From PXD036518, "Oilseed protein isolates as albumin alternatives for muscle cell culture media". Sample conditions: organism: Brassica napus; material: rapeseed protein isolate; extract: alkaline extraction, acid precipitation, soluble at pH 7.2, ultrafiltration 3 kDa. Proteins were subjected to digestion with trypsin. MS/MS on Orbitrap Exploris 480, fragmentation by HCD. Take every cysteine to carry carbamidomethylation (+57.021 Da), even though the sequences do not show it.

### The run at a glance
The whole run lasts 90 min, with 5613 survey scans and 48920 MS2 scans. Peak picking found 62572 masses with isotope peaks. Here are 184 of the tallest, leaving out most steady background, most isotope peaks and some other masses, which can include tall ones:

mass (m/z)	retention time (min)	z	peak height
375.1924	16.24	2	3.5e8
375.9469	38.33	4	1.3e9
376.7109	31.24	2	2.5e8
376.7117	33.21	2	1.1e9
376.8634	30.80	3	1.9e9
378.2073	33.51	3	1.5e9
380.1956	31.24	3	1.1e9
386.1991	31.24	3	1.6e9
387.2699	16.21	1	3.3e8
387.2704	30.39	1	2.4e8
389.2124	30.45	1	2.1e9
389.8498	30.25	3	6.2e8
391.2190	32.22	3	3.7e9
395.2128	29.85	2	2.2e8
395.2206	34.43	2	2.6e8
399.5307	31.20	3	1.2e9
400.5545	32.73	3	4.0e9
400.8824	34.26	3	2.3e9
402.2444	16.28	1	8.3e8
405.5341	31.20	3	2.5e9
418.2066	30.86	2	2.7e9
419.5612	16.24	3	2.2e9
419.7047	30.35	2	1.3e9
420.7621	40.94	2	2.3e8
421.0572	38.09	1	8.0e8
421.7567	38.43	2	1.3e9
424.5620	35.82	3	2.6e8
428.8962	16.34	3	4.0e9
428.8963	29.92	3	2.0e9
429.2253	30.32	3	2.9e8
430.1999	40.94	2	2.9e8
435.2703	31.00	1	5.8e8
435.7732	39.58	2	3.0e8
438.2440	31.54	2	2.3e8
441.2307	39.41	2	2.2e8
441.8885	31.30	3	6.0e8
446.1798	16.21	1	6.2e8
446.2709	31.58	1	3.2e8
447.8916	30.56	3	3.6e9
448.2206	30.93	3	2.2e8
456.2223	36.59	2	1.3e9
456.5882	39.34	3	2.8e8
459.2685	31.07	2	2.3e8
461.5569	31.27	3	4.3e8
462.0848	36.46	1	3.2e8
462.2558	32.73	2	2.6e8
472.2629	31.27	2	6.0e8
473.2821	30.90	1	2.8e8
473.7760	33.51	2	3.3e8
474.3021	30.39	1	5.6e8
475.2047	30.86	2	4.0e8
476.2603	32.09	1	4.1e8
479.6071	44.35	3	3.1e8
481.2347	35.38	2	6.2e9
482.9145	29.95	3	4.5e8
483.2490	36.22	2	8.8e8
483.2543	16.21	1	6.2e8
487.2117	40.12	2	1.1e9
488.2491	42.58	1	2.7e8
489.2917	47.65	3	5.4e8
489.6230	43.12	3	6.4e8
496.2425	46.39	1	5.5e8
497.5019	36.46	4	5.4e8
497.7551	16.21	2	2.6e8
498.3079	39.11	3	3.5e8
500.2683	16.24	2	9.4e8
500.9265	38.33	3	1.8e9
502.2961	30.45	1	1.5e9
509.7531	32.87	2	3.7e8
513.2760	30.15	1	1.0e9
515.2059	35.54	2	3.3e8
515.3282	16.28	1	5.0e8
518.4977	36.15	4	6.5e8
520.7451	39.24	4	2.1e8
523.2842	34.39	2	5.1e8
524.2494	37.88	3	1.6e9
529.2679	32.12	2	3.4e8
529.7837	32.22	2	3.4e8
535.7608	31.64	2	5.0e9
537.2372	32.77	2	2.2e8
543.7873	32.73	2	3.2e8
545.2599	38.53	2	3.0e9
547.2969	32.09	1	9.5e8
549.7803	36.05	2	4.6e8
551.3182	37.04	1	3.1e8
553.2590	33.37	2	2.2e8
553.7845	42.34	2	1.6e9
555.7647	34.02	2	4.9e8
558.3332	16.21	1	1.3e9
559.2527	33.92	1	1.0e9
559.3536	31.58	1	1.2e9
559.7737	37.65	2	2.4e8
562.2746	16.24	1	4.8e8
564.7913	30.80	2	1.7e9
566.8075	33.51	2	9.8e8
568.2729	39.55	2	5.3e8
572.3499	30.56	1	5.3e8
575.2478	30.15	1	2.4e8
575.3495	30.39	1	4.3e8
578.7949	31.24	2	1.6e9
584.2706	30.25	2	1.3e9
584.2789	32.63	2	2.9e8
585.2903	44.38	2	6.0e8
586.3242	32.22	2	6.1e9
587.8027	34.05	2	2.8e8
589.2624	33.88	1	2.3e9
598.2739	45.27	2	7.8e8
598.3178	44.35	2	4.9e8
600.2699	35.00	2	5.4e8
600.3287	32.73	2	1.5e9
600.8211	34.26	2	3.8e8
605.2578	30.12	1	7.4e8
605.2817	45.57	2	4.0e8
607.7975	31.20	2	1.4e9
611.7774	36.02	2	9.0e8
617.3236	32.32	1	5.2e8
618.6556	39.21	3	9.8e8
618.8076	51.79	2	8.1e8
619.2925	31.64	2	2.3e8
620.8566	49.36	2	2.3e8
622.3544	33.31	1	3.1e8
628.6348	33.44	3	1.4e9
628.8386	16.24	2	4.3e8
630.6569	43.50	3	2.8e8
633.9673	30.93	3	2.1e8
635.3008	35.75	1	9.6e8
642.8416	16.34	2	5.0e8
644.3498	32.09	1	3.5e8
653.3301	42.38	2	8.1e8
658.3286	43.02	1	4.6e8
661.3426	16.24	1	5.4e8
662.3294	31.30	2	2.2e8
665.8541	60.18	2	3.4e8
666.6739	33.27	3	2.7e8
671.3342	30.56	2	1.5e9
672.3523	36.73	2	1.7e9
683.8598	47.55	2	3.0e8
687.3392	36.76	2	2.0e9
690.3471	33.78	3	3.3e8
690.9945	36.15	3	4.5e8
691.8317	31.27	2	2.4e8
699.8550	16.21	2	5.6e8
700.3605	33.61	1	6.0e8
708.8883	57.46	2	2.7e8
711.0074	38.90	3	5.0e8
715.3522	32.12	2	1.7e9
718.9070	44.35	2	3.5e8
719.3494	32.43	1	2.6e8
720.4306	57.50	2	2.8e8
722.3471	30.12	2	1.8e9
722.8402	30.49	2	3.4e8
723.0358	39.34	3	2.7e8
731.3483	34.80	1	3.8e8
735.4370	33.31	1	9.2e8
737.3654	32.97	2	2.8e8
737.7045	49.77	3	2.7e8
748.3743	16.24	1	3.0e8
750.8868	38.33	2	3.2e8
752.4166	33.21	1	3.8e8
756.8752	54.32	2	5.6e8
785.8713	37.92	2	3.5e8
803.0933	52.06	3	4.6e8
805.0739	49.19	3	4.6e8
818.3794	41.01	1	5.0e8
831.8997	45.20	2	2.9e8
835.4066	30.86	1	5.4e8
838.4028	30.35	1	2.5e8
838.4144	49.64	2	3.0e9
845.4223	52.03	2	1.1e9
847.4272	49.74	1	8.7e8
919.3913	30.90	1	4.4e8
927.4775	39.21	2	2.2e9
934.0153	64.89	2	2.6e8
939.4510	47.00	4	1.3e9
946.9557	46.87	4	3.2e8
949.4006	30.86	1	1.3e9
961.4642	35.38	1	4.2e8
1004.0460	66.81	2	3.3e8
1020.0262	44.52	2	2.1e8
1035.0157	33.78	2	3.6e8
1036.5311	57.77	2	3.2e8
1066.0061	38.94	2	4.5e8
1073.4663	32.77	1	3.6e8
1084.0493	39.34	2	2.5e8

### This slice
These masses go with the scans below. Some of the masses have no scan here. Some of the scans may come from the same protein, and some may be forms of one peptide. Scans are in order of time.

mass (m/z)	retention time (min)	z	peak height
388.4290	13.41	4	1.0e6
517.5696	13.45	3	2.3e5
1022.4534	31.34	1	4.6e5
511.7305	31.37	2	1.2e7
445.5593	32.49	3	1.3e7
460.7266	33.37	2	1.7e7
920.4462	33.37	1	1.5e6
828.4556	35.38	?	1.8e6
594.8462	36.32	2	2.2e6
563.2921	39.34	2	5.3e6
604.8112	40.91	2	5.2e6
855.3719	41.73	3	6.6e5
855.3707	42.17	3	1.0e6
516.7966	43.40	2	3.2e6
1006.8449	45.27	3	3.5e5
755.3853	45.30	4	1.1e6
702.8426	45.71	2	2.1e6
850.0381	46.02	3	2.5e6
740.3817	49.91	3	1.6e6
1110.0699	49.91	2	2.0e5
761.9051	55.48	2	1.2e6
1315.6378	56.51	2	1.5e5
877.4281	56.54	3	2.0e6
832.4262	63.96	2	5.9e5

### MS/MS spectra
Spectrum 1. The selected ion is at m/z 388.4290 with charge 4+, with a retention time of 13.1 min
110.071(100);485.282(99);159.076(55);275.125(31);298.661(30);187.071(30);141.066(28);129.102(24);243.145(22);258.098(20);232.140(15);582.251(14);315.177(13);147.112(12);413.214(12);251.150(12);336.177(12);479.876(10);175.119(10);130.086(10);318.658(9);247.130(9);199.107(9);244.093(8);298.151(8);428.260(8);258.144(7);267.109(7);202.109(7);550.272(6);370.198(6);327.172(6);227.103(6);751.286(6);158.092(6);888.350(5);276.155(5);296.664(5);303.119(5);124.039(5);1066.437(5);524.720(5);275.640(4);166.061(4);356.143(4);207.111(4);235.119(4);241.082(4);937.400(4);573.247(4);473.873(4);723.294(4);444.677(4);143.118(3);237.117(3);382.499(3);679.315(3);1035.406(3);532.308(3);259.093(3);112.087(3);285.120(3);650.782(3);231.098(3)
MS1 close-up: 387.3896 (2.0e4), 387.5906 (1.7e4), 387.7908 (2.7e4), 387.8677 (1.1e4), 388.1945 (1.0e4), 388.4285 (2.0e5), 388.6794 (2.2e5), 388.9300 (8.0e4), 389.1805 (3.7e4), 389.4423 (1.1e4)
Peak annotations: imm H (110.071); y1-H2O (129.102); y1-NH3 (130.086); y1 (147.112); y3^2 (207.111); b2 (251.150); y2-H2O (258.144); y4^2 (275.640); y2 (276.155); internal-PEE (356.143); b3-H2O (370.198); y3 (413.214); y11^3 (479.876); y8-H2O^2 (524.720); y4 (550.272); y9-H2O^2 (573.247); y9^2 (582.251); y10^2 (650.782); y5 (679.315); internal-PEEEEH (751.286); y7 (937.400); y8 (1066.437)
Best candidate: IHHPEEEEHHEK (confident, 99%)

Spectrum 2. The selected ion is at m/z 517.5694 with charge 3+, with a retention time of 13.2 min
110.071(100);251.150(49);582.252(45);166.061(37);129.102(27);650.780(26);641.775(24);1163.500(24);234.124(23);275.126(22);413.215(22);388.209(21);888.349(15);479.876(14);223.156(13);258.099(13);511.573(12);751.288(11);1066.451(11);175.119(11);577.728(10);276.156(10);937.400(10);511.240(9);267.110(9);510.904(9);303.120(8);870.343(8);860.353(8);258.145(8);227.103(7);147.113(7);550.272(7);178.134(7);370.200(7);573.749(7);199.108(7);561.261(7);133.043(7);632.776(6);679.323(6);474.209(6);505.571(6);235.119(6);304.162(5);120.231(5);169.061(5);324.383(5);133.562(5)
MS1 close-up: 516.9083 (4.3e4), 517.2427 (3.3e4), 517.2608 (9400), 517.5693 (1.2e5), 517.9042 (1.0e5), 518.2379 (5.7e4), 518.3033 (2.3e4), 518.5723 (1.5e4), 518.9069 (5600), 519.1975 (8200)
The same neutral mass as scan 1, at another charge and at about the same time. Shared peaks include scan 1's y3, y4, y5, y7, y8, y9^2, y10^2 and y11^3.
Peak annotations: imm H (110.071); y1-H2O (129.102); y1 (147.113); internal-PE-CO (199.108); a2 (223.156); internal-PE (227.103); internal-HP (235.119); b2 (251.150); y2-H2O (258.145); internal-EH (267.110); internal-HH (275.126); y2 (276.156); b3-H2O (370.200); b3 (388.209); y3 (413.215); y11^3 (479.876); precursor-H2O^3 (511.573); y4 (550.272); y9^2 (582.252); y10-H2O^2 (641.775); y10^2 (650.780); y5 (679.323); internal-PEEEEH (751.288); y7 (937.400); y8 (1066.451); y9 (1163.500)
Best candidate: IHHPEEEEHHEK (confident, 99%)

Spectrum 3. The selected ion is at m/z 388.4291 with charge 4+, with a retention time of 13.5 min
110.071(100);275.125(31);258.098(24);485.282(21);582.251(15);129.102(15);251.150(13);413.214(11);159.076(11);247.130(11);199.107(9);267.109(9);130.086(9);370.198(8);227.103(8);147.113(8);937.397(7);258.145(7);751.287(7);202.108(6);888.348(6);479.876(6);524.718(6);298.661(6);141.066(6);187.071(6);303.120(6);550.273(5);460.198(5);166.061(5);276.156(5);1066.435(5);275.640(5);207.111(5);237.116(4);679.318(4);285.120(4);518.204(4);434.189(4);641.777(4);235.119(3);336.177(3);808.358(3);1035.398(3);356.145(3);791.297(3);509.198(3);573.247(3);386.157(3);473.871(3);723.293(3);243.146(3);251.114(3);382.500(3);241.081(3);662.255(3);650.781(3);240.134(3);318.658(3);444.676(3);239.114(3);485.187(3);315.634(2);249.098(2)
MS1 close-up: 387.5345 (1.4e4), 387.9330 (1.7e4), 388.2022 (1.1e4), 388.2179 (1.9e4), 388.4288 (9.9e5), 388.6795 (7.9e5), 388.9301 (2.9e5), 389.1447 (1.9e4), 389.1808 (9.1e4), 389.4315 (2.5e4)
Same precursor as scan 1 and at about the same time. The peaks in common include that scan's y4, y4^2, y5, y7, y8, y9^2, y10^2 and y11^3.
Peak annotations: imm H (110.071); y1-H2O (129.102); y1-NH3 (130.086); y1 (147.113); internal-PE-CO (199.107); y3^2 (207.111); internal-PE (227.103); internal-HP (235.119); internal-EH-CO (239.114); internal-HH-CO (247.130); internal-EH-H2O (249.098); b2 (251.150); y2-H2O (258.145); internal-EH (267.109); internal-HH (275.125); y4^2 (275.640); y2 (276.156); internal-PEE (356.145); b3-H2O (370.198); y3 (413.214); y10^3 (434.189); y7-H2O^2 (460.198); y11^3 (479.876); internal-PEEE (485.187); y8-H2O^2 (524.718); y4 (550.273); y9-H2O^2 (573.247); y9^2 (582.251); y10-H2O^2 (641.777); y10^2 (650.781); y5 (679.318); internal-PEEEEH (751.287); y6 (808.358); y7 (937.397); y8 (1066.435)
Best candidate: IHHPEEEEHHEK (confident, 99%)

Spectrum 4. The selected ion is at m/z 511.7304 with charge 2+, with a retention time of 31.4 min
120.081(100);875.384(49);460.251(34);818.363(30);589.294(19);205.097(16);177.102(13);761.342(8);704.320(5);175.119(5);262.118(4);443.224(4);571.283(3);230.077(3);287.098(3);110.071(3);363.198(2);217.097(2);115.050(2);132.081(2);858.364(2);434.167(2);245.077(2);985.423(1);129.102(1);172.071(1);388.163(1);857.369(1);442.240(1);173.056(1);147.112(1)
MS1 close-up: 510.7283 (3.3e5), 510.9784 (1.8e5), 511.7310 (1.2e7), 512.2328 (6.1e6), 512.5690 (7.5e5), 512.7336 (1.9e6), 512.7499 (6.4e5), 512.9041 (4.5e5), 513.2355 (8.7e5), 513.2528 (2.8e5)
Peak annotations: internal-GG (115.050); imm F (120.081); internal-GGG (172.071); internal-GD (173.056); y1 (175.119); a2 (177.102); b2 (205.097); internal-GGD (230.077); internal-DE (245.077); b3 (262.118); internal-GGGD (287.098); y3 (363.198); b5 (434.167); y4-H2O (442.240); y4-NH3 (443.224); y4 (460.251); y5-H2O (571.283); y5 (589.294); y6 (704.320); y7 (761.342); y8 (818.363); y9-H2O (857.369); y9-NH3 (858.364); y9 (875.384)
Best candidate: FGGGDEPSTR (confident, 99%)

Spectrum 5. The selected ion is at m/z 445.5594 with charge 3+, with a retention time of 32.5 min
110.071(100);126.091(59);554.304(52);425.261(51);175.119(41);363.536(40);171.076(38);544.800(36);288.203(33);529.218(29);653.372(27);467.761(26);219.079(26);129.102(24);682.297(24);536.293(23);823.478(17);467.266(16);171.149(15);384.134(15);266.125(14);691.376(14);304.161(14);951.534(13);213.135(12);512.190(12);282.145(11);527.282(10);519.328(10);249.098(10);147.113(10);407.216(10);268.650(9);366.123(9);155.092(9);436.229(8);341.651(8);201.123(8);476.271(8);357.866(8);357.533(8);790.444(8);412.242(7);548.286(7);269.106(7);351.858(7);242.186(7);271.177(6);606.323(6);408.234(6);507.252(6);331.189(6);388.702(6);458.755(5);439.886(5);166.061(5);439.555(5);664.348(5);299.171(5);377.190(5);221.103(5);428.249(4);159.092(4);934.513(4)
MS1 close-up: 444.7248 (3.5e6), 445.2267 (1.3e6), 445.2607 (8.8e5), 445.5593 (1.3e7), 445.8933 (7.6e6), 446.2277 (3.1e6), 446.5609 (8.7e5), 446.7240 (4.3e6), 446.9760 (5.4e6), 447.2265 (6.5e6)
Peak annotations: imm H (110.071); y1 (175.119); y3^2 (213.135); y2-NH3 (271.177); y2 (288.203); b5^2 (341.651); y3-NH3 (408.234); y3 (425.261); precursor-H2O^3 (439.555); precursor-NH3^3 (439.886); y5 (653.372); b5 (682.297)
Best candidate: AYFHYLDHLR (possible, 40%)

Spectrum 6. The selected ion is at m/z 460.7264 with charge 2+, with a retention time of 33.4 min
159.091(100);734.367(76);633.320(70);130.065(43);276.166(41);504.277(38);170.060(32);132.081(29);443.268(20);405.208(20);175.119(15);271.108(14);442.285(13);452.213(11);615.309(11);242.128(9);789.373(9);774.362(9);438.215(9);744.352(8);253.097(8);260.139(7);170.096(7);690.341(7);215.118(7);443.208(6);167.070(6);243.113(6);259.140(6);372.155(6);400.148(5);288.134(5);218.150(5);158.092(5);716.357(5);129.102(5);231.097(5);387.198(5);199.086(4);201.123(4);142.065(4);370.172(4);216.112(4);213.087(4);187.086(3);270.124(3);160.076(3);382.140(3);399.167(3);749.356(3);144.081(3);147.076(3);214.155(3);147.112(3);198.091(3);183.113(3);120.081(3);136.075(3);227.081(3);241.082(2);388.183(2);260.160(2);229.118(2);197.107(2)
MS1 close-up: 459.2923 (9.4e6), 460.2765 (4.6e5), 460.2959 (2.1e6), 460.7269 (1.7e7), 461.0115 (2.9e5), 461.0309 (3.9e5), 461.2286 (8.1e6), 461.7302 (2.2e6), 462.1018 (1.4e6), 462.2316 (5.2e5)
Peak annotations: y1-NH3 (158.092); imm W (159.091); y1 (175.119); internal-EV-CO (201.123); internal-TE-H2O (213.087); internal-EV (229.118); internal-TE (231.097); y2-NH3 (259.140); a2 (260.139); b2-H2O (270.124); y2 (276.166); b2 (288.134); y3-H2O (387.198); y3-NH3 (388.183); b3-H2O (399.167); y3 (405.208); precursor-NH3^2 (452.213); y4 (504.277); y5-H2O (615.309); y5 (633.320); y6-H2O (716.357); y6 (734.367)
Best candidate: WTEVETR (confident, 99%)

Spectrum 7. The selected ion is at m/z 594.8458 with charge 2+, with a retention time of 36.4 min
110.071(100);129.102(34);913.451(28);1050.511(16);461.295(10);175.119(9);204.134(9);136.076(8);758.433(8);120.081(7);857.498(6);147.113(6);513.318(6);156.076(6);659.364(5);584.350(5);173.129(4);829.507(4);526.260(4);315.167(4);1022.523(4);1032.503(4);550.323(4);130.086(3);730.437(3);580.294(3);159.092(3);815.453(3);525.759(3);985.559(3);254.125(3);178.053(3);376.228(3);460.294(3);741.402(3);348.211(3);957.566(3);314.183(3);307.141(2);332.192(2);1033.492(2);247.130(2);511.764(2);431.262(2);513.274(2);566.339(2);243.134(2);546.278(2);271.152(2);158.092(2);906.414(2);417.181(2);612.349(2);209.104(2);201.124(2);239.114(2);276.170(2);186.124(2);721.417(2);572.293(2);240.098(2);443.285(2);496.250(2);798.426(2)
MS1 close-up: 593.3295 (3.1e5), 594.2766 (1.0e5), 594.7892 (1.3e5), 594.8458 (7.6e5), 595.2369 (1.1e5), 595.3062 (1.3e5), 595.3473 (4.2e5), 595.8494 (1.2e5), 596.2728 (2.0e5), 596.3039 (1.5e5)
Peak annotations: imm F (120.081); y1-H2O (129.102); y1-NH3 (130.086); y1 (147.113); y2-H2O (186.124); y2 (204.134); b3-NH3 (254.125); b3 (271.152); y3-H2O (314.183); y3-NH3 (315.167); y3 (332.192); y4 (431.262); b6 (546.278); b7 (659.364); a8 (730.437); b8-NH3 (741.402); b8 (758.433); a9 (829.507); b9 (857.498); a10 (957.566); b10 (985.559)
Best candidate: RGGAGFLVVQGK (possible, 50%); RGGAGFIVVQGK (possible, 50%)
The sequence fits with Ile and with Leu.

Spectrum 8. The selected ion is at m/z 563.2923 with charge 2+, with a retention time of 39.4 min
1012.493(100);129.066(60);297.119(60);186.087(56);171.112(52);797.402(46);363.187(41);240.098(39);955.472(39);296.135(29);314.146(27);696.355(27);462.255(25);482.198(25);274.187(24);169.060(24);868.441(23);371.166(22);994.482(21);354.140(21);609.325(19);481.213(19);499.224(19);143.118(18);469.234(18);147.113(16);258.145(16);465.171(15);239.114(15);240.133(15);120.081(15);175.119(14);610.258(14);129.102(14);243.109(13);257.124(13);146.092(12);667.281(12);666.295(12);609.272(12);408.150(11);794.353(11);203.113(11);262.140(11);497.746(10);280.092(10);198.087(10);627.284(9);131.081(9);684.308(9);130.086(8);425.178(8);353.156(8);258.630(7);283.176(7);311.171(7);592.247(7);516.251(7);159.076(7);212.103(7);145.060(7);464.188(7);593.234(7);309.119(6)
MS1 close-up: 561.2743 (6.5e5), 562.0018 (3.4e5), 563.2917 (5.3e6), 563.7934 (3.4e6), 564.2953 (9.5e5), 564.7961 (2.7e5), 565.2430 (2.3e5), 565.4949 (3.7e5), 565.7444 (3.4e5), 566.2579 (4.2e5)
Peak annotations: imm F (120.081); y1-H2O (129.102); y1-NH3 (130.086); internal-SA-CO (131.081); a2 (143.118); internal-GS (145.060); y1 (147.113); internal-SA (159.076); b2 (171.112); b3-H2O (240.133); b3 (258.145); y2 (262.140); b4-H2O (311.171); y3 (363.187); y4 (462.255); y9-H2O^2 (469.234); y10-H2O^2 (497.746); y5 (609.325); y6 (696.355); y7 (797.402); y8 (868.441); y9 (955.472); y10-H2O (994.482); y10 (1012.493)
Best candidate: IGSATSFVTDK (confident, 99%)

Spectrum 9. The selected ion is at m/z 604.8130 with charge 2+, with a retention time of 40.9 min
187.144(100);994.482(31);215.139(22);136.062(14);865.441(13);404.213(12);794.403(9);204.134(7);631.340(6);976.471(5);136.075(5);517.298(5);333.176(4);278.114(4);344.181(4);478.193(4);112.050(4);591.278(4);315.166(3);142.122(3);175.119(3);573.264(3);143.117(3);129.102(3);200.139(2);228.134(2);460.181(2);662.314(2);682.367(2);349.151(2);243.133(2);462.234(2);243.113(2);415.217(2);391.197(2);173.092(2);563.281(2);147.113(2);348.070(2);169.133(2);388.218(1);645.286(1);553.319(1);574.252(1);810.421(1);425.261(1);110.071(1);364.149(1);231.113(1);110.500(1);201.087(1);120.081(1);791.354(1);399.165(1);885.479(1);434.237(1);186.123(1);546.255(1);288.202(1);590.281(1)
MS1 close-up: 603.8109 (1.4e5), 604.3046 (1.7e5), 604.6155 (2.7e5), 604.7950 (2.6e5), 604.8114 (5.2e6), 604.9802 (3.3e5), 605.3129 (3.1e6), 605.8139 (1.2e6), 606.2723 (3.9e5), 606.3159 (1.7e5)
Peak annotations: y1-H2O (129.102); imm Y (136.075); y1 (147.113); internal-EA-CO (173.092); y2-H2O (186.123); a2 (187.144); internal-NI-CO (200.139); internal-EA (201.087); y2 (204.134); b2 (215.139); internal-NI (228.134); internal-IE (243.133); internal-YN (278.114); y3-H2O (315.166); y3 (333.176); b3 (344.181); internal-AYN (349.151); internal-EAY (364.149); internal-YNI (391.197); y4 (404.213); b4 (415.217); internal-AYNI (462.234); internal-EAYN (478.193); y5 (517.298); y6 (631.340); y7 (794.403); y8 (865.441); y9-H2O (976.471); y9 (994.482)
Best candidate: TIEAYNIAEGK (confident, 99%)

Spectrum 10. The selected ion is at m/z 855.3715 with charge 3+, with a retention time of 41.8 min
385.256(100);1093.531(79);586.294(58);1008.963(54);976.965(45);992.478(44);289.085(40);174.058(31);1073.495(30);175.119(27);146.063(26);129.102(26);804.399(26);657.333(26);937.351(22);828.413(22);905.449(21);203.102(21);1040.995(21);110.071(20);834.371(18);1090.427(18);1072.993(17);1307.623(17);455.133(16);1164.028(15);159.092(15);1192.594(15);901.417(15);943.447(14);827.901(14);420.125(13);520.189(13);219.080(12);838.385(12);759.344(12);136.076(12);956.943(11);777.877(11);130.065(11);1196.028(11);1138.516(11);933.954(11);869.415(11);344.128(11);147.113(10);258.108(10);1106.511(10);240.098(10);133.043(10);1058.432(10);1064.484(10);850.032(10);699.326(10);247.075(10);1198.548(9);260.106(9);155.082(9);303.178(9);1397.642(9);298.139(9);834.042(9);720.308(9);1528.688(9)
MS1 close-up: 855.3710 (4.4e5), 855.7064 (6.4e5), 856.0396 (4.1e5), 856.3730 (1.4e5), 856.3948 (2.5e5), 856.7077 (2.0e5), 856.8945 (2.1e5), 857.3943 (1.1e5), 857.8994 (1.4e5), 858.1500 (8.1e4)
Peak annotations: imm H (110.071); imm Y (136.076); a1 (146.063); b1 (174.058); y1 (175.119); b2 (289.085); y3 (385.256); b3 (420.125); y12^2 (699.326); y19^3 (759.344); y14^2 (827.901); y7 (828.413); precursor-CH4SO^3 (834.042); precursor-CH4SO^3+i (834.371); y15-CH4SO^2 (869.415); y15^2 (901.417); y8 (943.447); y17-CH4SO^2 (976.965); y17^2 (1008.963); y18-CH4SO^2 (1040.995); y18-NH3^2 (1064.484); y18^2 (1072.993); y18^2+i (1073.495); b18^2 (1090.427); y19-CH4SO^2 (1106.511); y19^2 (1138.516); y20-CH4SO^2 (1164.028); y20^2 (1196.028); y12 (1397.642)
Best candidate: [Acetyl]-MDMQSQM[Oxidation]TRPYGHDQAEDPIR (confident, 99%)

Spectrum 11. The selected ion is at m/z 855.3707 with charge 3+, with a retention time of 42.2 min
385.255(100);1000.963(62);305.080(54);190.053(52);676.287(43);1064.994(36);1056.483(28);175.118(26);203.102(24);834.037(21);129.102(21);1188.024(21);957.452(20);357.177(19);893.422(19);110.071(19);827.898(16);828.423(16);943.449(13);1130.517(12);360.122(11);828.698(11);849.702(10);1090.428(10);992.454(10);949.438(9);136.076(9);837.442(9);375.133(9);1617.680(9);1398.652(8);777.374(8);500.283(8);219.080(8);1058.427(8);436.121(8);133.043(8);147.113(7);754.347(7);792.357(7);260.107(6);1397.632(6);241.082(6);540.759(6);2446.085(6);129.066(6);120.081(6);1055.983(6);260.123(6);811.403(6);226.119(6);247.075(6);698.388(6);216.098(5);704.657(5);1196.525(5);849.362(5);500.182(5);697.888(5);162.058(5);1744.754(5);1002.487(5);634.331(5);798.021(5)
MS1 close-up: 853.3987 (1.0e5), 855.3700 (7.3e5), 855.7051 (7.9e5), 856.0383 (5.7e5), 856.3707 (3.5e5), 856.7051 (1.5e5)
Same precursor as scan 10 and at about the same time. A modification may sit on another residue here, which would move the fragments between the two sites. The peaks in common include that scan's b18^2, y1, y3, y7, y8, y12 and y14^2.
Peak annotations: imm H (110.071); imm Y (136.076); a1 (162.058); y1 (175.118); b1 (190.053); internal-QS (216.098); internal-DM-CO (219.080); b2-CH4SO (241.082); internal-DM (247.075); internal-MQ (260.107); b2 (305.080); internal-DMQ (375.133); y3 (385.255); b3 (436.121); b4-CH4SO (500.182); y4 (500.283); y9^2 (540.759); y13^2 (777.374); y20^3 (792.357); y7-NH3 (811.403); y14^2 (827.898); y7 (828.423); precursor-CH4SO^3 (834.037); precursor-H2O^3 (849.362); precursor-NH3^3 (849.702); y15^2 (893.422); y8 (943.449); y16^2 (957.452); y17-NH3^2 (992.454); y17^2 (1000.963); y18-H2O^2 (1055.983); y18-NH3^2 (1056.483); y18^2 (1064.994); b18^2 (1090.428); y19^2 (1130.517); y20^2 (1188.024); y12 (1397.632)
Best candidate: [Acetyl]-M[Oxidation]DMQSQMTRPYGHDQAEDPIR (confident, 99%)

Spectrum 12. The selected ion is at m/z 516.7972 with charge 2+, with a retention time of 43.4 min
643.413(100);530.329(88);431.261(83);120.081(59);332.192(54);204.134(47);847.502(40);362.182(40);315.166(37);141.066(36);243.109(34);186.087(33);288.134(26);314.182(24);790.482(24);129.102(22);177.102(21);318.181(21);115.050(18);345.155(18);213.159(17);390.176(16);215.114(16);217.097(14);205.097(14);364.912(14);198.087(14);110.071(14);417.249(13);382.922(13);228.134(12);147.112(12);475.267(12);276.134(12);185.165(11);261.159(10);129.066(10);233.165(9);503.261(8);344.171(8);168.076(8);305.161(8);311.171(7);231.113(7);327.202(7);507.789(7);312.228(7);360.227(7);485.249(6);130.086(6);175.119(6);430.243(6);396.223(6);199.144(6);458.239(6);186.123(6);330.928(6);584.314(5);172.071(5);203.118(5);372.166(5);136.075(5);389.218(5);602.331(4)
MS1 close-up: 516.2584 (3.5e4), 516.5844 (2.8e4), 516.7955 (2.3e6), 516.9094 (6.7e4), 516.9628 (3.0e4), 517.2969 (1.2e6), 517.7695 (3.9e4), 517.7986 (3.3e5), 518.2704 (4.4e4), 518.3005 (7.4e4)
Peak annotations: b2 (115.050); imm F (120.081); internal-GA (129.066); y1-H2O (129.102); y1-NH3 (130.086); y1 (147.112); b3-H2O (168.076); internal-GF-CO (177.102); internal-LV-CO (185.165); b3 (186.087); y2-H2O (186.123); internal-VV (199.144); y2 (204.134); internal-GF (205.097); internal-LV (213.159); a4 (215.114); internal-VQ (228.134); internal-FL-CO (233.165); b4 (243.109); internal-FL (261.159); internal-AGF (276.134); internal-LVV (312.228); y3-H2O (314.182); y3-NH3 (315.166); internal-GFL (318.181); internal-VVQ (327.202); y3 (332.192); internal-FLV (360.227); a5 (362.182); b5-H2O (372.166); internal-AGFL (389.218); b5 (390.176); internal-GFLV (417.249); y4 (431.261); a6 (475.267); b6-H2O (485.249); b6 (503.261); precursor-H2O^2 (507.789); y5 (530.329); b7-H2O (584.314); b7 (602.331); y6 (643.413); y7 (790.482); y8 (847.502)
Best candidate: GGAGFLVVQGK (possible, 50%); GGAGFIVVQGK (possible, 50%)
The sequence fits with Ile and with Leu.

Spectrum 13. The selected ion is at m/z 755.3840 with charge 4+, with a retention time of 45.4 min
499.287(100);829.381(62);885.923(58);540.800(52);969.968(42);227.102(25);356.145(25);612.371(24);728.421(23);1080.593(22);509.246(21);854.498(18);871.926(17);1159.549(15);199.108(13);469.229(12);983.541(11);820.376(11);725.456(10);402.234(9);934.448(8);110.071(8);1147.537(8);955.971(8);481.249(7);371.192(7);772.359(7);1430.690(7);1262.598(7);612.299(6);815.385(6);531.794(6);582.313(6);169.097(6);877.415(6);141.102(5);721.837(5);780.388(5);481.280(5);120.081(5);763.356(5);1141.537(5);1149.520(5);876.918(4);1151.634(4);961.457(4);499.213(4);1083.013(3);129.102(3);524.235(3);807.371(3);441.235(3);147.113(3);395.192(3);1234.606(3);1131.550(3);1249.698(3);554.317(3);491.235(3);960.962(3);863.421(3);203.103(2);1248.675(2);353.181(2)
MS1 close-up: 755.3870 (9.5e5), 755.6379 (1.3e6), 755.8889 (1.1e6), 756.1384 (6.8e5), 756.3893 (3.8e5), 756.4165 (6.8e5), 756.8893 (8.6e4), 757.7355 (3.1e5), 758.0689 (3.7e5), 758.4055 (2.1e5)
Peak annotations: imm H (110.071); y1-H2O (129.102); internal-PA-CO (141.102); y1 (147.113); internal-PA (169.097); internal-PE-CO (199.108); internal-PE (227.102); internal-PPGT (353.181); internal-PEE (356.145); internal-PAPE (395.192); y4 (402.234); internal-PEEI (469.229); a6 (481.249); y5-H2O (481.280); b6-H2O (491.235); internal-PGETN (499.213); y5 (499.287); b6 (509.246); internal-PAPEE (524.235); y10-H2O^2 (531.794); y10^2 (540.800); internal-PEEII (582.313); internal-PGETNL (612.299); y6 (612.371); b15^2 (721.837); y7 (725.456); b16-H2O^2 (763.356); b16^2 (772.359); b17-H2O^2 (820.376); b17^2 (829.381); y8 (854.498); b18-H2O^2 (876.918); b18-NH3^2 (877.415); b18^2 (885.923); b19^2 (934.448); b20-H2O^2 (960.962); b20-NH3^2 (961.457); b20^2 (969.968); y9 (983.541); y10 (1080.593); b22^2 (1083.013); a12 (1131.550); b12-H2O (1141.537); b23^2 (1147.537); y11 (1151.634); b12 (1159.549); y12 (1248.675)
Best candidate: GGVTGHPESLSHPGETNLPAPEEIIPPGTK (confident, 99%)

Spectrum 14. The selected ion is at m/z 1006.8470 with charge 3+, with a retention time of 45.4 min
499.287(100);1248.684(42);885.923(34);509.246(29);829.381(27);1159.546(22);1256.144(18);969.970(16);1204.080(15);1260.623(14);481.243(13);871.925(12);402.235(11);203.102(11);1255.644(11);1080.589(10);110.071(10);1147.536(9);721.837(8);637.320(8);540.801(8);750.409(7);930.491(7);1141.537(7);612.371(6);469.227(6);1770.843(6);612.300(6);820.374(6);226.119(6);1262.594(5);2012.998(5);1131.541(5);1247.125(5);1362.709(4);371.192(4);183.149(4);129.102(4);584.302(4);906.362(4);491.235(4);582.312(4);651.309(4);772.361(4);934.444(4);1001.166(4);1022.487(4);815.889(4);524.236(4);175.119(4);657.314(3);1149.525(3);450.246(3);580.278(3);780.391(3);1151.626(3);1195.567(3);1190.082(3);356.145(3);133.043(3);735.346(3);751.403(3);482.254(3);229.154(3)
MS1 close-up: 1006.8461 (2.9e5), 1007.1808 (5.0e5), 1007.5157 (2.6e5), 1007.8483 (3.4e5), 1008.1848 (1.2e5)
The same neutral mass as scan 13, in a different charge state and at about the same time. Recurring here: that scan's b23^2, y4, y5, y6, y10, y10^2, y11 and y12.
Peak annotations: imm H (110.071); y1-H2O (129.102); internal-PEE (356.145); y4 (402.235); internal-PEEI (469.227); b6-H2O (491.235); y5 (499.287); b6 (509.246); internal-PAPEE (524.236); y10^2 (540.801); b12^2 (580.278); internal-PEEII (582.312); internal-PGETNL (612.300); y6 (612.371); internal-PAPEEI (637.320); internal-PESLSH (651.309); b14^2 (657.314); b15^2 (721.837); b8 (735.346); b16^2 (772.361); b17-H2O^2 (820.374); b17^2 (829.381); b18^2 (885.923); y18^2 (930.491); b19^2 (934.444); b20^2 (969.970); precursor-NH3^3 (1001.166); b11 (1022.487); y10 (1080.589); b12-H2O (1141.537); b23^2 (1147.536); y11 (1151.626); b12 (1159.546); b24-NH3^2 (1195.567); b24^2 (1204.080); y24-NH3^2 (1247.125); y12 (1248.684); y24^2 (1255.644); y24^2+i (1256.144); b25^2 (1260.623); b18 (1770.843)
Best candidate: GGVTGHPESLSHPGETNLPAPEEIIPPGTK (confident, 99%)

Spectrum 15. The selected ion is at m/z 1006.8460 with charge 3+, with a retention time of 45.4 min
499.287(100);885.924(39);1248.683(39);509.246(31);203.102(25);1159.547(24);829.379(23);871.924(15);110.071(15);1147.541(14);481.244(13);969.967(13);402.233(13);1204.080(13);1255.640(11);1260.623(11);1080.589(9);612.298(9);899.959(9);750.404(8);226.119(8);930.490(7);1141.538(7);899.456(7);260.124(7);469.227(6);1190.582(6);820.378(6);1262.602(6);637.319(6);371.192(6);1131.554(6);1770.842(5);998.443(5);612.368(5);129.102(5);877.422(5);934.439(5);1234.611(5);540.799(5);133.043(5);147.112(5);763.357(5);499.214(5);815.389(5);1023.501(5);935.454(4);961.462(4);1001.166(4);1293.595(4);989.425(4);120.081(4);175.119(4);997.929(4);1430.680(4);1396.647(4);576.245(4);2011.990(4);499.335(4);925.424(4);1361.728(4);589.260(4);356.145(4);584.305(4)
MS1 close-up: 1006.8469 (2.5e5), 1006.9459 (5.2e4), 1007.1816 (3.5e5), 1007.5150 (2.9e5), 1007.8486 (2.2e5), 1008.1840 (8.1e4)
The same precursor as scan 14 and at about the same time. Shared peaks include that scan's y4, y5, y6, y10, y10^2, y12, y18^2 and y24^2.
Peak annotations: imm H (110.071); y1-H2O (129.102); y1 (147.112); internal-PEE (356.145); y4 (402.233); internal-PEEI (469.227); internal-PGETN (499.214); y5 (499.287); b6 (509.246); y10^2 (540.799); internal-PGETNL (612.298); y6 (612.368); internal-PAPEEI (637.319); b16-H2O^2 (763.357); b17-H2O^2 (820.378); b17^2 (829.379); b18^2 (885.924); y18^2 (930.490); b19^2 (934.439); b10 (935.454); b20-NH3^2 (961.462); b20^2 (969.967); precursor-NH3^3 (1001.166); y10 (1080.589); a12 (1131.554); b12-H2O (1141.538); b23^2 (1147.541); b12 (1159.547); b24^2 (1204.080); y12 (1248.683); y24^2 (1255.640); b25^2 (1260.623); b18 (1770.842)
Best candidate: GGVTGHPESLSHPGETNLPAPEEIIPPGTK (probable, 90%)

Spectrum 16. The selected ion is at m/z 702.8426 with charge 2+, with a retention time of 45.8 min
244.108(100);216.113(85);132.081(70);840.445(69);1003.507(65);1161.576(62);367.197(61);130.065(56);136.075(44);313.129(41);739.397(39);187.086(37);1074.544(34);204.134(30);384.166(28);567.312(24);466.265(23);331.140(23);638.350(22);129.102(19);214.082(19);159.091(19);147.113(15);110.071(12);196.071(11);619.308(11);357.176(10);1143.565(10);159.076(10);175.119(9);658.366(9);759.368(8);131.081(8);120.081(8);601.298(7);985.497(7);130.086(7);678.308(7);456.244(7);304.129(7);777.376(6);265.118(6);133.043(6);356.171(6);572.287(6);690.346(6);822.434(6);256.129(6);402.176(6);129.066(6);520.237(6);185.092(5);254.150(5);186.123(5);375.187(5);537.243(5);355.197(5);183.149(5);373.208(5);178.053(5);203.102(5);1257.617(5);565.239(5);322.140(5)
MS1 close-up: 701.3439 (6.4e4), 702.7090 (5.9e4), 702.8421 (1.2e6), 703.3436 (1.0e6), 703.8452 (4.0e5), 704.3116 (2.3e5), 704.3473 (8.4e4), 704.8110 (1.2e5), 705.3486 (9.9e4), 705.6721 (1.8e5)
Peak annotations: y1-H2O (129.102); y1-NH3 (130.086); internal-SA-CO (131.081); imm Y (136.075); y1 (147.113); internal-SA (159.076); imm W (159.091); internal-TT-H2O (185.092); y2-H2O (186.123); internal-TT (203.102); y2 (204.134); a2 (216.113); b2 (244.108); internal-YT (265.118); internal-SAY-H2O (304.129); b3-H2O (313.129); internal-SAY (322.140); b3 (331.140); y3 (367.197); internal-TATV (373.208); internal-TTAT (375.187); b4-H2O (384.166); b4 (402.176); y4 (466.265); a5 (537.243); b5 (565.239); y5 (567.312); y11-H2O^2 (572.287); y6 (638.350); y7 (739.397); y8-H2O (822.434); y8 (840.445); y9-H2O (985.497); y9 (1003.507); y10 (1074.544); y11-H2O (1143.565); y11 (1161.576)
Best candidate: GWSAYTTATVYGK (confident, 99%)

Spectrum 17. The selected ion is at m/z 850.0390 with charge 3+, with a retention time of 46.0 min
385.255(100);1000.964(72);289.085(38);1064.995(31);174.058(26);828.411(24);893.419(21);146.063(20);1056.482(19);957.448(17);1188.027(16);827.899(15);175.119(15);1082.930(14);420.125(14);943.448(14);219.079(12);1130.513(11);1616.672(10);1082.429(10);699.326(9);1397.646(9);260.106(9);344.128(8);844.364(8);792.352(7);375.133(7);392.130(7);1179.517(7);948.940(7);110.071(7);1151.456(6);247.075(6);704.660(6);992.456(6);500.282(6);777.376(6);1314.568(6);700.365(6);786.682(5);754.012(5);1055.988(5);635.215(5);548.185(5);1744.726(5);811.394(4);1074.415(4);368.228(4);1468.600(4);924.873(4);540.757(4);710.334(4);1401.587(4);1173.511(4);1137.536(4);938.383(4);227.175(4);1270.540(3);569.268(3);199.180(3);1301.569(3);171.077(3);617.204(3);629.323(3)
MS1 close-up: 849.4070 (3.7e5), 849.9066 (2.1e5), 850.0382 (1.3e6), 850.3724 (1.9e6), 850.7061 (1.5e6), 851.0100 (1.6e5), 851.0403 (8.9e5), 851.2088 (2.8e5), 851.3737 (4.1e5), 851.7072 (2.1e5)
Relative to scan 11, the neutral mass is about 16.00 Da lighter. Shared peaks include scan 11's y14^2, y15^2, y16^2, y17^2, y18^2, y19^2, y20^2 and y20^3. Moved by the same mass, divided by the ion's charge: that scan's b1 to 174.058, b2 to 289.085, b3 to 420.125, b18^2 to 1082.429.
Peak annotations: imm H (110.071); a1 (146.063); b1 (174.058); y1 (175.119); internal-DM-CO (219.079); internal-DM (247.075); internal-MQ (260.106); b2 (289.085); y3-NH3 (368.228); internal-DMQ (375.133); y3 (385.255); a3 (392.130); b3 (420.125); y4 (500.282); y9^2 (540.757); b4 (548.185); y10^2 (569.268); b5-H2O (617.204); y5 (629.323); b5 (635.215); y12^2 (699.326); y6 (700.365); y18^3 (710.334); y19^3 (754.012); y13^2 (777.376); y20^3 (792.352); y7-NH3 (811.394); y14^2 (827.899); precursor-NH3^3 (844.364); y15^2 (893.419); b15^2 (924.873); y8 (943.448); y16-NH3^2 (948.940); y16^2 (957.448); y17-NH3^2 (992.456); y17^2 (1000.964); y18-H2O^2 (1055.988); y18-NH3^2 (1056.482); y18^2 (1064.995); b18^2 (1082.429); b18^2+i (1082.930); y19^2 (1130.513); y10 (1137.536); b9 (1151.456); y20-NH3^2 (1179.517); y20^2 (1188.027); y12 (1397.646); b12 (1468.600)
Best candidate: [Acetyl]-MDMQSQMTRPYGHDQAEDPIR (confident, 99%)

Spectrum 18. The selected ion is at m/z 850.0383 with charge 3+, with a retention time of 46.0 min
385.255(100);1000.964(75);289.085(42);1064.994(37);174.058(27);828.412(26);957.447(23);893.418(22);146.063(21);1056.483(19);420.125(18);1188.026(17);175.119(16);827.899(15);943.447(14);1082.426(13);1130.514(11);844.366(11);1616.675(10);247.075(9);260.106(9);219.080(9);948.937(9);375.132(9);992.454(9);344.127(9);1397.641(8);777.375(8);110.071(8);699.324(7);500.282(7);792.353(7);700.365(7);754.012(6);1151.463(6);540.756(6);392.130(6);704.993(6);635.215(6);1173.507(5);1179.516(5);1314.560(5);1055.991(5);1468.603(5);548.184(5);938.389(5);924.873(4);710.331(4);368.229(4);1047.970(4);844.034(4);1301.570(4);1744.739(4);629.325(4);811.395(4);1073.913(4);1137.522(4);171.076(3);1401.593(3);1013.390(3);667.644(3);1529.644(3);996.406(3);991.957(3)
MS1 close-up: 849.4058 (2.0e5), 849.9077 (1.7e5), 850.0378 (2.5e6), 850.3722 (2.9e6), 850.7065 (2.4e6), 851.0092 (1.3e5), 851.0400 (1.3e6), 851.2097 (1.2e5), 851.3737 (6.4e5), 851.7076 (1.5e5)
The same precursor as scan 17 and at about the same time. Shared peaks include that scan's y16^2, y17^2, y18^2, y18^3, y19^2, y19^3, y20^2 and y20^3.
Peak annotations: imm H (110.071); a1 (146.063); b1 (174.058); y1 (175.119); internal-DM-CO (219.080); internal-DM (247.075); internal-MQ (260.106); b2 (289.085); y3-NH3 (368.229); internal-DMQ (375.132); y3 (385.255); a3 (392.130); b3 (420.125); y4 (500.282); y9^2 (540.756); b4 (548.184); y5 (629.325); b5 (635.215); y12^2 (699.324); y6 (700.365); y18^3 (710.331); y19^3 (754.012); y13^2 (777.375); y20^3 (792.353); y7-NH3 (811.395); y14^2 (827.899); y7 (828.412); precursor-H2O^3 (844.034); precursor-NH3^3 (844.366); y15^2 (893.418); b15^2 (924.873); y8 (943.447); y16-NH3^2 (948.937); y16^2 (957.447); y17-H2O^2 (991.957); y17-NH3^2 (992.454); y17^2 (1000.964); y18-H2O^2 (1055.991); y18-NH3^2 (1056.483); y18^2 (1064.994); b18-NH3^2 (1073.913); b18^2 (1082.426); y19^2 (1130.514); y10 (1137.522); b9 (1151.463); y20-NH3^2 (1179.516); y20^2 (1188.026); y12 (1397.641); b12 (1468.603)
Best candidate: [Acetyl]-MDMQSQMTRPYGHDQAEDPIR (confident, 99%)

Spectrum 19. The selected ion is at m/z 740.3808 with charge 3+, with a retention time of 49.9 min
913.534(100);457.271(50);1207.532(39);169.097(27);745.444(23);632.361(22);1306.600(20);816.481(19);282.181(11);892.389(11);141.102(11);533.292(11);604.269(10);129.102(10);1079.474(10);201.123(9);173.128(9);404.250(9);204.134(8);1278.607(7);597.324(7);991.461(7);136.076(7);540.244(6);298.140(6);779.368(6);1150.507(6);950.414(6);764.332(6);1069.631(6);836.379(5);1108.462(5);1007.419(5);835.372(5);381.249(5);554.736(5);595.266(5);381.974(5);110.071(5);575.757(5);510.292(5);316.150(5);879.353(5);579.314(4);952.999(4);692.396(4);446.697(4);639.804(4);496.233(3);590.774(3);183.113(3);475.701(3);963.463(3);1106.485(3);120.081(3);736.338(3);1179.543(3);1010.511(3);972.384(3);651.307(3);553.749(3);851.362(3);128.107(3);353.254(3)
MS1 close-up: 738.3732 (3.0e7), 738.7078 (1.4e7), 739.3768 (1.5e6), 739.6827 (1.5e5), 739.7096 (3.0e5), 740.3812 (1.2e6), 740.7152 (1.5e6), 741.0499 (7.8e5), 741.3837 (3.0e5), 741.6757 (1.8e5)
Peak annotations: imm H (110.071); y1-H2O (129.102); internal-PA-CO (141.102); internal-PA (169.097); a2 (173.128); b2-H2O (183.113); b2 (201.123); y2 (204.134); internal-PAI (282.181); b3-H2O (298.140); b3 (316.150); internal-VPAI (381.249); y4 (404.250); y9^2 (457.271); internal-PAIVE (510.292); y5 (533.292); b11^2 (540.244); b12^2 (575.757); b13-H2O^2 (595.266); internal-PAIVES (597.324); b13^2 (604.269); y6 (632.361); b6 (651.307); y7 (745.444); b7 (779.368); y8 (816.481); y9 (913.534); y11 (1069.631); b11 (1079.474); b12 (1150.507); a13 (1179.543); b13 (1207.532); a14 (1278.607); b14 (1306.600)
Best candidate: VTDPTHQGGGEAGVPAIVESLGK (confident, 99%)

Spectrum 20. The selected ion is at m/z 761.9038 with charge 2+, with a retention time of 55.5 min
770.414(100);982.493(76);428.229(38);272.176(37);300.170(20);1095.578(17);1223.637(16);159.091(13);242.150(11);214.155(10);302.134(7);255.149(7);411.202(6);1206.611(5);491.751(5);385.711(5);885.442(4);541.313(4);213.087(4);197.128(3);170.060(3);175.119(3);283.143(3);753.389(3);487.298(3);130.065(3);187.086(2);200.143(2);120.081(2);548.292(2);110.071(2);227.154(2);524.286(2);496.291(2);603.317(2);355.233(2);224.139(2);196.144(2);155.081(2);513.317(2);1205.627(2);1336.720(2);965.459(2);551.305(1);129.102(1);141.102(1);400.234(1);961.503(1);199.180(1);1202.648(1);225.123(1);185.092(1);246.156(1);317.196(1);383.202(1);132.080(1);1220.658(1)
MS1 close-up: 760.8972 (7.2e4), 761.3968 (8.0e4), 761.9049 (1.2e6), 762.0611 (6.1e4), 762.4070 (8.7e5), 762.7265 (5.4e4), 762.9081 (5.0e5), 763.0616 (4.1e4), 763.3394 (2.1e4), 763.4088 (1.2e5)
Peak annotations: internal-PG (155.081); imm W (159.091); y1 (175.119); internal-PD-CO (185.092); internal-PD (213.087); internal-IQ-CO (214.155); internal-IQ (242.150); y2 (246.156); a2 (272.176); b2 (300.170); internal-IQL (355.233); y7^2 (385.711); a3 (400.234); b3-NH3 (411.202); b3 (428.229); y4 (487.298); y9^2 (491.751); a4 (513.317); b4-NH3 (524.286); b4 (541.313); y10^2 (548.292); y11-H2O^2 (603.317); b6 (753.389); y7 (770.414); y8 (885.442); y9-NH3 (965.459); y9 (982.493); y10 (1095.578); y11-H2O (1205.627); y11-NH3 (1206.611); y11 (1223.637); y12 (1336.720)
Best candidate: WIQLPDPGEQLAR (confident, 99%)

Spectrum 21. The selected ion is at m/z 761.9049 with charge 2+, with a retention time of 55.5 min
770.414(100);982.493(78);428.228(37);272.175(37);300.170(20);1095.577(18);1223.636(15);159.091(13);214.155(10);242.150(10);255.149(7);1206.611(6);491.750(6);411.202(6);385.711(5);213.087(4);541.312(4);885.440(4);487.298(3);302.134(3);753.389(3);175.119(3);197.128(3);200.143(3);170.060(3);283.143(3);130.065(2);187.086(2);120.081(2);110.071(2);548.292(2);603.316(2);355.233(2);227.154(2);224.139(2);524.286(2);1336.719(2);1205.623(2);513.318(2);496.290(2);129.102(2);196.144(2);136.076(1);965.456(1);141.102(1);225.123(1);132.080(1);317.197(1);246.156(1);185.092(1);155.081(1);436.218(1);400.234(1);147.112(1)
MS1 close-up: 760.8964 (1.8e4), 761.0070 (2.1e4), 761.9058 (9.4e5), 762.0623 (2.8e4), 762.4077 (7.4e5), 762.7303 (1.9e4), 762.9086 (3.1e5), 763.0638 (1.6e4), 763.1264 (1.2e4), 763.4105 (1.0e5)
Same precursor as scan 20 and at about the same time. Shared peaks include that scan's y7^2, y8, y9, y9^2, y10, y10^2, y11 and y12.
Peak annotations: internal-PG (155.081); imm W (159.091); y1 (175.119); internal-PD-CO (185.092); internal-PD (213.087); internal-IQ-CO (214.155); internal-IQ (242.150); y2 (246.156); a2 (272.175); b2 (300.170); internal-IQL (355.233); y7^2 (385.711); a3 (400.234); b3-NH3 (411.202); b3 (428.228); y4 (487.298); y9^2 (491.750); a4 (513.318); b4-NH3 (524.286); b4 (541.312); y10^2 (548.292); y11-H2O^2 (603.316); b6 (753.389); y7 (770.414); y8 (885.440); y9 (982.493); y10 (1095.577); y11-H2O (1205.623); y11-NH3 (1206.611); y11 (1223.636); y12 (1336.719)
Best candidate: WIQLPDPGEQLAR (confident, 99%)

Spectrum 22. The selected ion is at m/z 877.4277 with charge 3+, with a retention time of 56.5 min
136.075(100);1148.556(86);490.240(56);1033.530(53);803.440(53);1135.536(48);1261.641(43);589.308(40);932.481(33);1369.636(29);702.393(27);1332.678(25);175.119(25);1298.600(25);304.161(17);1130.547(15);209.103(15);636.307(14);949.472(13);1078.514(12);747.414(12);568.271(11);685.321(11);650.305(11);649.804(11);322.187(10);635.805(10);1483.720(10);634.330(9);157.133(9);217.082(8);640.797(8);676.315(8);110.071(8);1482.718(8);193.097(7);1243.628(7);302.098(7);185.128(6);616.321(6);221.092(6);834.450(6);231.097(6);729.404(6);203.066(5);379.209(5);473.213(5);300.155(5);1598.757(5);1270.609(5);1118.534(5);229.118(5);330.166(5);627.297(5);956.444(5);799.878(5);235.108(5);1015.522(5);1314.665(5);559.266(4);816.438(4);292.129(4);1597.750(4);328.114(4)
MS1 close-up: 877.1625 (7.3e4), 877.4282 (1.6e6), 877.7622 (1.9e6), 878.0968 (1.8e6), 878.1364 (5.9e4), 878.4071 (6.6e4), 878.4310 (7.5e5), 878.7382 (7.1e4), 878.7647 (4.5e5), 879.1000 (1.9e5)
Peak annotations: imm H (110.071); imm Y (136.075); internal-AL-CO (157.133); y1 (175.119); internal-AL (185.128); internal-GY-CO (193.097); internal-SD (203.066); b2 (209.103); internal-DT (217.082); internal-GY (221.092); internal-LD (229.118); internal-TE (231.097); internal-YA (235.108); internal-GYA (292.129); internal-ALD (300.155); internal-DEG (302.098); y2 (304.161); b3 (322.187); internal-LDT (330.166); b4 (379.209); y3-NH3 (473.213); y3 (490.240); b12-H2O^2 (559.266); b12^2 (568.271); y4 (589.308); b7-H2O (616.321); b7 (634.330); b13-H2O^2 (640.797); b13^2 (649.804); b13^2+i (650.305); b14-H2O^2 (676.315); b14^2 (685.321); y5 (702.393); b8-H2O (729.404); b8 (747.414); y6 (803.440); b9-H2O (816.438); b9 (834.450); y7 (932.481); b10 (949.472); y8-H2O (1015.522); y8 (1033.530); b11 (1078.514); y9-H2O (1130.547); b12 (1135.536); y9 (1148.556); y10-H2O (1243.628); y10 (1261.641); a13 (1270.609); b13 (1298.600); y11-H2O (1314.665); y11 (1332.678); b14 (1369.636); b15 (1482.718); b15+i (1483.720); b16 (1597.750); b16+i (1598.757)
Best candidate: AHLGPGTLSDEGYALDTETLVWER (confident, 99%)

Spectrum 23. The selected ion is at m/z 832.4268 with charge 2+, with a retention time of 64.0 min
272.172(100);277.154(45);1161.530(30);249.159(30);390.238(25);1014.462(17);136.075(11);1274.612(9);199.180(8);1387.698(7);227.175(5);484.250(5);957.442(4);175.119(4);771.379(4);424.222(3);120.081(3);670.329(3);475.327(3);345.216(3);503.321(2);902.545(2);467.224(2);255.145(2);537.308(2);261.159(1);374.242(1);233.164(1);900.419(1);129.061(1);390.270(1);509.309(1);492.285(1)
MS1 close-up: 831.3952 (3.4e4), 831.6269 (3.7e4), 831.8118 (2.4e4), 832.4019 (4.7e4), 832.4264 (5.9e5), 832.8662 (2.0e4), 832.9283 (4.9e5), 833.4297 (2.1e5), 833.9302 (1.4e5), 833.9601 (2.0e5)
Peak annotations: imm F (120.081); imm Y (136.075); y1 (175.119); internal-IL-CO (199.180); internal-IL (227.175); internal-IF-CO (233.164); a2 (249.159); y2-NH3 (255.145); internal-IF (261.159); y2 (272.172); b2 (277.154); internal-LIF (374.242); b3 (390.238); y4-NH3 (467.224); a4 (475.327); y4 (484.250); b4 (503.321); y5 (670.329); y6 (771.379); y7 (900.419); y8 (957.442); y9 (1014.462); y10 (1161.530); y11 (1274.612); y12 (1387.698)
Best candidate: YILIFGGETWPDPR (confident, 99%)

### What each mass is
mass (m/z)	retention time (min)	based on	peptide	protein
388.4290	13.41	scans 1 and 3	IHHPEEEEHHEK	a variant or close relative of Low-temperature-induced 65 kDa protein (A0ABQ8DSM5)
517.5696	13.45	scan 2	IHHPEEEEHHEK	a variant or close relative of Low-temperature-induced 65 kDa protein (A0ABQ8DSM5)
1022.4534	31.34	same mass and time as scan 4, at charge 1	FGGGDEPSTR	Epithiospecifier protein (A0ABQ7XCJ1)
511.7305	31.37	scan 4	FGGGDEPSTR	Epithiospecifier protein (A0ABQ7XCJ1)
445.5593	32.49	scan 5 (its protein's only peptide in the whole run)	AYFHYLDHLR (only a guess)	Leucine-rich repeat-containing N-terminal plant-type domain-containing protein (A0A0R0E484), if the peptide is right (rests on one peptide)
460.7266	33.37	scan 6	WTEVETR	Epithiospecifier protein (A0ABQ7XCJ1)
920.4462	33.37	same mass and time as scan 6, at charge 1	WTEVETR	Epithiospecifier protein (A0ABQ7XCJ1)
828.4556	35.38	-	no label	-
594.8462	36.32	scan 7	RGGAGFLVVQGK (I or L uncertain)	Epithiospecifier protein (A0ABQ7XCJ1)
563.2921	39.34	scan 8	IGSATSFVTDK	a variant or close relative of Low-temperature-induced 65 kDa protein (A0ABQ8DSM5)
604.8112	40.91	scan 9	TIEAYNIAEGK	Epithiospecifier protein (A0ABQ7XCJ1)
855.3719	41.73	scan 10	[Acetyl]-MDMQSQM[Oxidation]TRPYGHDQAEDPIR	Low-temperature-induced 65 kDa protein (A0ABQ8DSM5)
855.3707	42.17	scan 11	[Acetyl]-M[Oxidation]DMQSQMTRPYGHDQAEDPIR	Low-temperature-induced 65 kDa protein (A0ABQ8DSM5)
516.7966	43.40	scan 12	GGAGFLVVQGK (I or L uncertain)	Epithiospecifier protein (A0ABQ7XCJ1)
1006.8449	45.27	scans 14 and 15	GGVTGHPESLSHPGETNLPAPEEIIPPGTK	Low-temperature-induced 65 kDa protein (A0ABQ8DSM5)
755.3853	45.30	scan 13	GGVTGHPESLSHPGETNLPAPEEIIPPGTK	Low-temperature-induced 65 kDa protein (A0ABQ8DSM5)
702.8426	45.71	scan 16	GWSAYTTATVYGK	Epithiospecifier protein (A0ABQ7XCJ1)
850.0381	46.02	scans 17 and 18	[Acetyl]-MDMQSQMTRPYGHDQAEDPIR	Low-temperature-induced 65 kDa protein (A0ABQ8DSM5)
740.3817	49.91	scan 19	VTDPTHQGGGEAGVPAIVESLGK	Low-temperature-induced 65 kDa protein (A0ABQ8DSM5)
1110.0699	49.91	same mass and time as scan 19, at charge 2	VTDPTHQGGGEAGVPAIVESLGK	Low-temperature-induced 65 kDa protein (A0ABQ8DSM5)
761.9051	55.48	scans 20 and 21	WIQLPDPGEQLAR	Epithiospecifier protein (A0ABQ7XCJ1)
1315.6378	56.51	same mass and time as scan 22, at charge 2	AHLGPGTLSDEGYALDTETLVWER	Epithiospecifier protein (A0ABQ7XCJ1)
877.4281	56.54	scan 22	AHLGPGTLSDEGYALDTETLVWER	Epithiospecifier protein (A0ABQ7XCJ1)
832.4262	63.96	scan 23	YILIFGGETWPDPR	Epithiospecifier protein (A0ABQ7XCJ1)

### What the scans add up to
- Scans 1, 2, 3, 8, 10, 11, 13, 14, 15, 17, 18 and 19: 5 peptides of Low-temperature-induced 65 kDa protein (HID58_009440, A0ABQ8DSM5) or of its close relatives.
- Scans 4, 6, 7, 9, 12, 16, 20, 21, 22 and 23: 9 peptides of Epithiospecifier protein (HID58_091312, A0ABQ7XCJ1). These scans cover residues 165-188, 192-203, 237-243 and 261-321 of its 348 residues.